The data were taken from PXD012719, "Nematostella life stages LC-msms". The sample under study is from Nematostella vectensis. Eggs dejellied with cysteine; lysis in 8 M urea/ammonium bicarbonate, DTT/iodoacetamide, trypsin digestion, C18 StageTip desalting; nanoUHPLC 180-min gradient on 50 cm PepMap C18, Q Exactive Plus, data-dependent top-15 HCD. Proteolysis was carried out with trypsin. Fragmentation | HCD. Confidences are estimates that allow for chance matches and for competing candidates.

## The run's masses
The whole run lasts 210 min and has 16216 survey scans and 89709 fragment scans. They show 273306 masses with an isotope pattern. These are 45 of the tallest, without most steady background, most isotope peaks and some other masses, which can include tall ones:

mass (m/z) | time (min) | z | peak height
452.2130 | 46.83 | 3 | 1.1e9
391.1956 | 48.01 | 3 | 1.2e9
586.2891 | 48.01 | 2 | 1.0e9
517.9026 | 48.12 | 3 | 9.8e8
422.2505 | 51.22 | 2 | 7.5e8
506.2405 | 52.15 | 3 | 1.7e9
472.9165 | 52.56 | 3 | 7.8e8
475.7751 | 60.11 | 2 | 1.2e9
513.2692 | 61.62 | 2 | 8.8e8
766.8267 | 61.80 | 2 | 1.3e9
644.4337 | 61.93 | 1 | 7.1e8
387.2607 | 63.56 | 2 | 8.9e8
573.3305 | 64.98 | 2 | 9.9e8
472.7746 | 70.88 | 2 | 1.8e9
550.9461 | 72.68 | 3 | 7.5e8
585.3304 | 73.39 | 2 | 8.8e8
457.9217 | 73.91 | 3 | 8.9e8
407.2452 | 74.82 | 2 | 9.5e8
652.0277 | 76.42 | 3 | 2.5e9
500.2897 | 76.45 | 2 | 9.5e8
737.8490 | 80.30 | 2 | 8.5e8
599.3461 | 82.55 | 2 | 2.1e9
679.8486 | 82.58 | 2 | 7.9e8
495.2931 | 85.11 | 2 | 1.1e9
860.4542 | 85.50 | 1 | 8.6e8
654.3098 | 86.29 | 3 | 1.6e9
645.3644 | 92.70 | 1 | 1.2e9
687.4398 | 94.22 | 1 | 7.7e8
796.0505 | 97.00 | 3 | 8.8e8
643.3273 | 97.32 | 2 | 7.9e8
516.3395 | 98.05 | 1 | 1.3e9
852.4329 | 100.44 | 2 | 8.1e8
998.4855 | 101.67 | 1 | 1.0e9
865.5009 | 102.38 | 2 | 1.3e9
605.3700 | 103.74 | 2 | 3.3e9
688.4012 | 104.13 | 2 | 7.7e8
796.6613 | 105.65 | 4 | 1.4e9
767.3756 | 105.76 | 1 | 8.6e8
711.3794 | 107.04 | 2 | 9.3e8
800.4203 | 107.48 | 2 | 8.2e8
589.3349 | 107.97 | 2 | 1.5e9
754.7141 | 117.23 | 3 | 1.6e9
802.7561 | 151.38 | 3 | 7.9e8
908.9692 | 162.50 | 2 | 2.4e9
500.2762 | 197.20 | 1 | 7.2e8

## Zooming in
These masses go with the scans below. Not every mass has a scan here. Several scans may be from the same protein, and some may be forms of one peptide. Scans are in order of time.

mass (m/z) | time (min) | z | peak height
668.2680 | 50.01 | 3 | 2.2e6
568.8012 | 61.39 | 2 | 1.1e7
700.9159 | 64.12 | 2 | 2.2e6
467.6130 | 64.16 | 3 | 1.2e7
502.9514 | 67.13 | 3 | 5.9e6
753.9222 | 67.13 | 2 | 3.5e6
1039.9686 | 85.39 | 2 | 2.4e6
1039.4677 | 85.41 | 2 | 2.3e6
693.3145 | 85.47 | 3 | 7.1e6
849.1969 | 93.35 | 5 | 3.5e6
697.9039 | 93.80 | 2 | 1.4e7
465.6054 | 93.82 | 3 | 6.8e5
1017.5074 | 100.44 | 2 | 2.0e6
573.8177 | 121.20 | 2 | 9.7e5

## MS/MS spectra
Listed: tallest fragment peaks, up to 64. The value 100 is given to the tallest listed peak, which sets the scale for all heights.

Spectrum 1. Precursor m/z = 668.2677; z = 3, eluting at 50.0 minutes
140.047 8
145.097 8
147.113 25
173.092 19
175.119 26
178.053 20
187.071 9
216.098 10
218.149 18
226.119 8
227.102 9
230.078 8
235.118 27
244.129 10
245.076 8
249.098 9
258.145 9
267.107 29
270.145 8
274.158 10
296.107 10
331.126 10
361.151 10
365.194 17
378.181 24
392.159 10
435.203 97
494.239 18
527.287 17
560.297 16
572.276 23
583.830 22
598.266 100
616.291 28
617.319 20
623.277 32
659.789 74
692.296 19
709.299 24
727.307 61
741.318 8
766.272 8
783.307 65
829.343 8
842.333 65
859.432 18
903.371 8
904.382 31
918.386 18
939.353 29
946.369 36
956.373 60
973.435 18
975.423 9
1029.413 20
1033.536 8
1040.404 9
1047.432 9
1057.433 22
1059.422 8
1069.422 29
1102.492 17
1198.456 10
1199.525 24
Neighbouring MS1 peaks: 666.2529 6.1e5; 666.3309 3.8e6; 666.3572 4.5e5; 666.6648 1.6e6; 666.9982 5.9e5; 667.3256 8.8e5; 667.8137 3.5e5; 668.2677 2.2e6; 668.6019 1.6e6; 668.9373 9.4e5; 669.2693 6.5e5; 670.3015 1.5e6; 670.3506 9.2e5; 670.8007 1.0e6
Annotated peaks: 147.11 is y1 | 218.15 is y2 | 378.18 is y3 | 435.20 is y4 | 598.27 is y5 | 727.31 is y6 | 842.33 is y7 | 956.37 is y8 | 1057.43 is y9 | 365.19 is b3 | 494.24 is b4 | 623.28 is b5 | 783.31 is b6 | 392.16 is b6++ | 946.37 is b7 | 1047.43 is b8 | 361.15 is y3-NH3 | 709.30 is y6-H2O | 939.35 is y8-NH3 | 1040.40 is y9-NH3 | 766.27 is b6-NH3 | 1029.41 is b8-H2O | 216.10 is int TN | 230.08 is int ND | 245.08 is int DE | 249.10 is int HE-H2O | 267.11 is int HE | 331.13 is int TND
Match: LNHEEC(cam)YTNDEYGC(cam)AK
Certainty: 0.99

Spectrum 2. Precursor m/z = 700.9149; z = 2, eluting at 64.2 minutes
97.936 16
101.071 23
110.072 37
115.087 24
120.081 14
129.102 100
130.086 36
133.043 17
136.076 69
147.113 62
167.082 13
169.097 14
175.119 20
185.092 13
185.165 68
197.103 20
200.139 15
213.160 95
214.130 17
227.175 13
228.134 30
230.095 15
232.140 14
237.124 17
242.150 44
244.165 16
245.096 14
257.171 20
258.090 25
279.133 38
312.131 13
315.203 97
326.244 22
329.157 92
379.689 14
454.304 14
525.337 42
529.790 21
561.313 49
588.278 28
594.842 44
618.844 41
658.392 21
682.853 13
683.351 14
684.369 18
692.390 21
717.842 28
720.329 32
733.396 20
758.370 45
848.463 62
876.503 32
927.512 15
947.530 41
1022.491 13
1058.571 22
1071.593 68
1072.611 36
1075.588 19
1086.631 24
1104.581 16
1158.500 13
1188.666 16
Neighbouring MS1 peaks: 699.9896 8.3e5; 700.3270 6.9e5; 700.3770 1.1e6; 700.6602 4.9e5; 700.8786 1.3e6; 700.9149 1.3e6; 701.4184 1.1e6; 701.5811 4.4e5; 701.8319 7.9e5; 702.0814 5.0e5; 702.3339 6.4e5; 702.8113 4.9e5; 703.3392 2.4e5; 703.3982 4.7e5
Annotated peaks: 147.11 is y1 | 315.20 is y3 | 525.34 is y5 | 848.46 is y8 | 947.53 is y9 | 1075.59 is y10 | 1188.67 is y11 | 594.84 is y11++ | 213.16 is b2 | 326.24 is b3 | 454.30 is b4 | 1086.63 is b10 | 129.10 is y1-H2O | 130.09 is y1-NH3 | 200.14 is y2-H2O | 1058.57 is y10-NH3 | 529.79 is y10-NH3++ | 185.17 is a2 | 101.07 is Imm-Q | 110.07 is Imm-H
Match: VLIQVGHEPLPAK
Certainty: 0.99

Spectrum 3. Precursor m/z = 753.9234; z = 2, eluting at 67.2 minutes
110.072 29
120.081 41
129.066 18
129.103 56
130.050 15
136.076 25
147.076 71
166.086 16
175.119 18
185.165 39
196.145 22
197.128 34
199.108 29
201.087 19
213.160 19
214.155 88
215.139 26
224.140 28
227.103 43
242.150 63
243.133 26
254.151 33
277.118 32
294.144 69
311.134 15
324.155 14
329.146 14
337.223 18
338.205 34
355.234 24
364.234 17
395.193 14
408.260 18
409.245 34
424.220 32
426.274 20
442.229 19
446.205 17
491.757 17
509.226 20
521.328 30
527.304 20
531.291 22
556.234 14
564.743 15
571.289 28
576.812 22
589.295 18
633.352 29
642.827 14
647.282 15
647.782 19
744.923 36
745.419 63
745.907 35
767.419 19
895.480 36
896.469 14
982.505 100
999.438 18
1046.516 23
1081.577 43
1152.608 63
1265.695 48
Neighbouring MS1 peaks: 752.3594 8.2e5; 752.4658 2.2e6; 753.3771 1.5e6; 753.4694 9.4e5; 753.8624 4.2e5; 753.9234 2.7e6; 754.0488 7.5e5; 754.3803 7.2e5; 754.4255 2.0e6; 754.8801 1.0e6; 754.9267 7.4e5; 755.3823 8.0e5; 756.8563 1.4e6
Annotated peaks: 175.12 is y1 | 531.29 is y4 | 767.42 is y6 | 895.48 is y8 | 982.51 is y9 | 491.76 is y9++ | 1081.58 is y10 | 1152.61 is y11 | 576.81 is y11++ | 1265.70 is y12 | 633.35 is y12++ | 242.15 is b2 | 355.23 is b3 | 426.27 is b4 | 224.14 is b2-H2O | 337.22 is b3-H2O | 338.21 is b3-NH3 | 408.26 is b4-H2O | 409.25 is b4-NH3 | 214.16 is a2 | 744.92 is precursor-H2O++ | 745.42 is precursor-NH3++ | 129.07 is int GA | 215.14 is int EL-CO | 243.13 is int EL | 110.07 is Imm-H
Match: QIIAVSGAHVELNR
Certainty: 0.99

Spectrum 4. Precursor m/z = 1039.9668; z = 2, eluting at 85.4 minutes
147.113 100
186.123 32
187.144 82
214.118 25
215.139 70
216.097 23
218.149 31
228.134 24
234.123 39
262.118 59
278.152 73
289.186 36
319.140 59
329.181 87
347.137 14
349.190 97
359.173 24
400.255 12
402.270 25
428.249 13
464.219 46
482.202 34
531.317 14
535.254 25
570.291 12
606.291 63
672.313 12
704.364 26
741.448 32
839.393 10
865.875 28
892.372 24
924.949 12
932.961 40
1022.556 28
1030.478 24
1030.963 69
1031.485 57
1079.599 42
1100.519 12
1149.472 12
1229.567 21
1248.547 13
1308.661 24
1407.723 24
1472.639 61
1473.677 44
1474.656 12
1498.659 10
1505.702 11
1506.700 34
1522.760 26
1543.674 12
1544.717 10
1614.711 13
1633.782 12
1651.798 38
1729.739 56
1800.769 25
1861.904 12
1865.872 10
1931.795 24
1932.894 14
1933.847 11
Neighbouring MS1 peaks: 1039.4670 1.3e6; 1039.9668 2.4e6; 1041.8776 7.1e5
Annotated peaks: 147.11 is y1 | 278.15 is y2 | 349.19 is y3 | 464.22 is y4 | 535.25 is y5 | 606.29 is y6 | 262.12 is b2 | 319.14 is b3 | 482.20 is b4 | 1100.52 is b9 | 1229.57 is b10 | 1472.64 is b12 | 1543.67 is b13 | 1614.71 is b14 | 1729.74 is b15 | 1800.77 is b16 | 1931.80 is b17 | 892.37 is b16-NH3++ | 234.12 is a2 | 1030.48 is precursor-H2O++ | 1030.96 is precursor-NH3++
Match: NFGYVTFRDEQDAADAMK picked at isotope +1
Certainty: 0.99

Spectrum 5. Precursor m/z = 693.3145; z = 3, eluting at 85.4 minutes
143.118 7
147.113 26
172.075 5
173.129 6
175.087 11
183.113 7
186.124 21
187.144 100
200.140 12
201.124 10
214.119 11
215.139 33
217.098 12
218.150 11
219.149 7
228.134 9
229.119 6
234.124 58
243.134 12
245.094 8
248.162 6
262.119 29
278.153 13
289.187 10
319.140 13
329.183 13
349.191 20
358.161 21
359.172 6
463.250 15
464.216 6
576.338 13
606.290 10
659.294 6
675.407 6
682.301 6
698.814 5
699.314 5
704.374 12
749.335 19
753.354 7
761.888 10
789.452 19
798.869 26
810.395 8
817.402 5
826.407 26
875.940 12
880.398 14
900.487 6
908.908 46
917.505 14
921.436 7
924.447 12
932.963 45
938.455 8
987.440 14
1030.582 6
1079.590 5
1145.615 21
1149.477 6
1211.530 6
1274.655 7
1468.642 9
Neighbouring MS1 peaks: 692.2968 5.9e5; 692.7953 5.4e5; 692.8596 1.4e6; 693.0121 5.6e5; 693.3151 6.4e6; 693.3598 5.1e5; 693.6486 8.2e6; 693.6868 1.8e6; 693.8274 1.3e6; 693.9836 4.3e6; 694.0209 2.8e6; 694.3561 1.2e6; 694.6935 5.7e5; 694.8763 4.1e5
Annotated peaks: 147.11 is y1 | 278.15 is y2 | 349.19 is y3 | 464.22 is y4 | 606.29 is y6 | 698.81 is y12++ | 749.34 is y13++ | 798.87 is y14++ | 880.40 is y15++ | 908.91 is y16++ | 262.12 is b2 | 319.14 is b3 | 245.09 is b2-NH3 | 234.12 is a2 | 699.31 is y12++ iso1
Match: NFGYVTFRDEQDAADAMK
Certainty: 0.99

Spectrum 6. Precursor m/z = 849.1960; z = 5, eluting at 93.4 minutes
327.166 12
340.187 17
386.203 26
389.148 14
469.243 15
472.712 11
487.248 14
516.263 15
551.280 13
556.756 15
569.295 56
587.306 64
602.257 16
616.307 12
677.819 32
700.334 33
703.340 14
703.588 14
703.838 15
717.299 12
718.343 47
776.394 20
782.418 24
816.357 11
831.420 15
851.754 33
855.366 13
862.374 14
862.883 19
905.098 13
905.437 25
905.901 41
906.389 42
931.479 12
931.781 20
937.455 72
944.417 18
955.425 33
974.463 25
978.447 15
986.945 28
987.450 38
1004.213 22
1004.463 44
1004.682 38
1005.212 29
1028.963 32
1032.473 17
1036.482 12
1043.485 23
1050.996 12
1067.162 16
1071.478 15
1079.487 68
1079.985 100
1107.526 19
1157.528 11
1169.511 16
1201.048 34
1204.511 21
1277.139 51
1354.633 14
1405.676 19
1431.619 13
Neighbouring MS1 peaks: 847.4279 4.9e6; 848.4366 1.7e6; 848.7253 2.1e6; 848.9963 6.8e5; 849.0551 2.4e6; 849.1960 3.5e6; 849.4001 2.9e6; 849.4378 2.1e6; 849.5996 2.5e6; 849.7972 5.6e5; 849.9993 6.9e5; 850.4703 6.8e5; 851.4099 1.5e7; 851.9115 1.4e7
Annotated peaks: none made
Match: no confident match

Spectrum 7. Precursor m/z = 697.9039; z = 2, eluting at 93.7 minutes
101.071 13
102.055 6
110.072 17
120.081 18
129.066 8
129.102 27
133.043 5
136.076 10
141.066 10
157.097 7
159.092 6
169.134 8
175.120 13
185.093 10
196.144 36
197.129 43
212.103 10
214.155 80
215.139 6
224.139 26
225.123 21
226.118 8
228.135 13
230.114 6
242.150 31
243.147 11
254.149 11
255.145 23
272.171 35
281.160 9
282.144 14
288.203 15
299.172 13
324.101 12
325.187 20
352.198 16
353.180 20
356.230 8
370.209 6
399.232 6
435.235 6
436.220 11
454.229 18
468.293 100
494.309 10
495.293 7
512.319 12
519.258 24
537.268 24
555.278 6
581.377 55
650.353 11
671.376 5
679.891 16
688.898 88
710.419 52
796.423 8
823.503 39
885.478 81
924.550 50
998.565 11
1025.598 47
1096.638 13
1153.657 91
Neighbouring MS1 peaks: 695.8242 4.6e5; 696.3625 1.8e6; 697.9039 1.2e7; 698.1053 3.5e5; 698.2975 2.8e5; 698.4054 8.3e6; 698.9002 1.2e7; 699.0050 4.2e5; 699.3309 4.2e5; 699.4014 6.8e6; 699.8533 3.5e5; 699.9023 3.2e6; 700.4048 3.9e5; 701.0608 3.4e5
Annotated peaks: 175.12 is y1 | 272.17 is y2 | 468.29 is y4 | 581.38 is y5 | 710.42 is y6 | 823.50 is y7 | 924.55 is y8 | 1025.60 is y9 | 1096.64 is y10 | 1153.66 is y11 | 242.15 is b2 | 299.17 is b3 | 370.21 is b4 | 255.15 is y2-NH3 | 224.14 is b2-H2O | 225.12 is b2-NH3 | 281.16 is b3-H2O | 282.14 is b3-NH3 | 352.20 is b4-H2O | 353.18 is b4-NH3 | 454.23 is b5-NH3 | 555.28 is b6-NH3 | 796.42 is b8-H2O | 101.07 is a1 | 214.16 is a2 | 688.90 is precursor-H2O++ | 129.07 is int GA | 169.13 is int PV-CO | 197.13 is int PV | 212.10 is int GAT-H2O | 215.14 is int TL | 230.11 is int GAT | 102.06 is Imm-E
Match: QLGATTLEIPVPR
Certainty: 0.99

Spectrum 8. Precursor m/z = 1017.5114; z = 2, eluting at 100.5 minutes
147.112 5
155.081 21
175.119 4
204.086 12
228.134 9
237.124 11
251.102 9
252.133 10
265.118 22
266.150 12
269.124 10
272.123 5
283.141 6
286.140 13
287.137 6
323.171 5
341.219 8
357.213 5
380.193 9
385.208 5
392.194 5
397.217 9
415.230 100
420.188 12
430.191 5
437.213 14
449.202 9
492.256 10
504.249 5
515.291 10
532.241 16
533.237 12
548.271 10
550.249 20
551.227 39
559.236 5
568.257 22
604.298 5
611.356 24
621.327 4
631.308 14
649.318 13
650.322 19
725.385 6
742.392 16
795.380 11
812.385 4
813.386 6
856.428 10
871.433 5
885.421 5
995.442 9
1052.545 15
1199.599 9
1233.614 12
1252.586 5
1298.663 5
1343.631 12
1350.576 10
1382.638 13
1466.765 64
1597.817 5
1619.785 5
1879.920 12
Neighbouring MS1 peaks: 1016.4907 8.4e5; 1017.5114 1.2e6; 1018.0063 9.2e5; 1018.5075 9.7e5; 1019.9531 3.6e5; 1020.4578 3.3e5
Annotated peaks: 147.11 is y1 | 415.23 is y4 | 611.36 is y6 | 742.39 is y7 | 871.43 is y8 | 1199.60 is y11 | 1466.77 is y14 | 1597.82 is y15 | 856.43 is y16++ | 1879.92 is y18 | 155.08 is b2 | 252.13 is b3 | 323.17 is b4 | 437.21 is b5 | 568.26 is b6 | 1619.79 is b16 | 397.22 is y4-H2O | 420.19 is b5-NH3 | 550.25 is b6-H2O | 551.23 is b6-NH3 | 228.13 is int IN | 266.15 is int PPA | 269.12 is int PGN | 283.14 is int PAN | 380.19 is int PPAN
Match: GPPANMPGINTLEMPVPGNK
Certainty: 0.99

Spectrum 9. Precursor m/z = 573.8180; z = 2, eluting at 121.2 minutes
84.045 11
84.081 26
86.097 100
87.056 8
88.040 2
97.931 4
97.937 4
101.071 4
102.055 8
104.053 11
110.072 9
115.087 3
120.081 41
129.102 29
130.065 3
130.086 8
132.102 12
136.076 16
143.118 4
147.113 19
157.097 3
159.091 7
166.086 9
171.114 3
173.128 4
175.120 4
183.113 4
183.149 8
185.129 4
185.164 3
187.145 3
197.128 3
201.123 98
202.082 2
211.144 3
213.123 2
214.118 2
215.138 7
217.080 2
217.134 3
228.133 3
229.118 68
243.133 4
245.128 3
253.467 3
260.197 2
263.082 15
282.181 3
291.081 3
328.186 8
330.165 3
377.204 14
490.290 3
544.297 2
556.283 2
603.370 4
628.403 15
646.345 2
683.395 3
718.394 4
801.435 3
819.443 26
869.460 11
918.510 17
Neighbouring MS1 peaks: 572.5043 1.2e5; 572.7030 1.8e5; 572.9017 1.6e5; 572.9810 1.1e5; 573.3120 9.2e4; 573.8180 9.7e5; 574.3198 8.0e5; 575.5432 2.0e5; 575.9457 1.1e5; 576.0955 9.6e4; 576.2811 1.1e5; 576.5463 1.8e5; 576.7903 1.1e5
Annotated peaks: 147.11 is y1 | 377.20 is y3 | 490.29 is y4 | 603.37 is y5 | 718.39 is y6 | 819.44 is y7 | 918.51 is y8 | 229.12 is b2 | 328.19 is b3 | 129.10 is y1-H2O | 130.09 is y1-NH3 | 801.44 is y7-H2O | 88.04 is a1 | 201.12 is a2 | 187.15 is int LT-CO | 197.13 is int LT-H2O | 215.14 is int LT | 217.08 is int TD | 330.17 is int TDL | 84.05 is Imm-E-H2O | 84.08 is Imm-K-NH3 | 86.10 is Imm-L/I | 102.06 is Imm-E
Match: DLVTDLLTEK
Certainty: 0.99

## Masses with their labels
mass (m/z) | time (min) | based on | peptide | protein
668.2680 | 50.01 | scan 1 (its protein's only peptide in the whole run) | LNHEEC(cam)YTNDEYGC(cam)AK | Uncharacterized protein (A7SMG4) (rests on one peptide)
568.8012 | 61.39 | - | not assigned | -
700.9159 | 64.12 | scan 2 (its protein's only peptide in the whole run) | VLIQVGHEPLPAK | Mitochondrial carrier homolog 2 (A7SSN1) (rests on one peptide)
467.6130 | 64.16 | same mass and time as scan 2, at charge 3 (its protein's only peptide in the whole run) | VLIQVGHEPLPAK | Mitochondrial carrier homolog 2 (A7SSN1) (rests on one peptide)
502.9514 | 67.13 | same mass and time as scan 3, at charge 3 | QIIAVSGAHVELNR | K Homology domain-containing protein (A7SDL7)
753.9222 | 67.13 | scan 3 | QIIAVSGAHVELNR | K Homology domain-containing protein (A7SDL7)
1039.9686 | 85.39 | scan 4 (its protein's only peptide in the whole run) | NFGYVTFRDEQDAADAMK picked at isotope +1 | RRM domain-containing protein (A7T8T7) (rests on one peptide)
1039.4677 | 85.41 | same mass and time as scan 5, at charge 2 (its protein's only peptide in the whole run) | NFGYVTFRDEQDAADAMK | RRM domain-containing protein (A7T8T7) (rests on one peptide)
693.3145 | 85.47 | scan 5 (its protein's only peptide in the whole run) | NFGYVTFRDEQDAADAMK | RRM domain-containing protein (A7T8T7) (rests on one peptide)
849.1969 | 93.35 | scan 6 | not assigned | -
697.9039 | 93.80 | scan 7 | QLGATTLEIPVPR | K Homology domain-containing protein (A7SDL7)
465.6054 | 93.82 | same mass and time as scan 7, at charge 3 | QLGATTLEIPVPR | K Homology domain-containing protein (A7SDL7)
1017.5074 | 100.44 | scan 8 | GPPANMPGINTLEMPVPGNK | K Homology domain-containing protein (A7SDL7)
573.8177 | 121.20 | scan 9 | DLVTDLLTEK | K Homology domain-containing protein (A7SDL7)

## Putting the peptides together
- Scans 3, 7, 8 and 9: 4 peptides of K Homology domain-containing protein (NEMVEDRAFT_v1g244532, A7SDL7). These scans cover residues 311-320, 340-352, 428-447 and 461-474 of its 688 residues.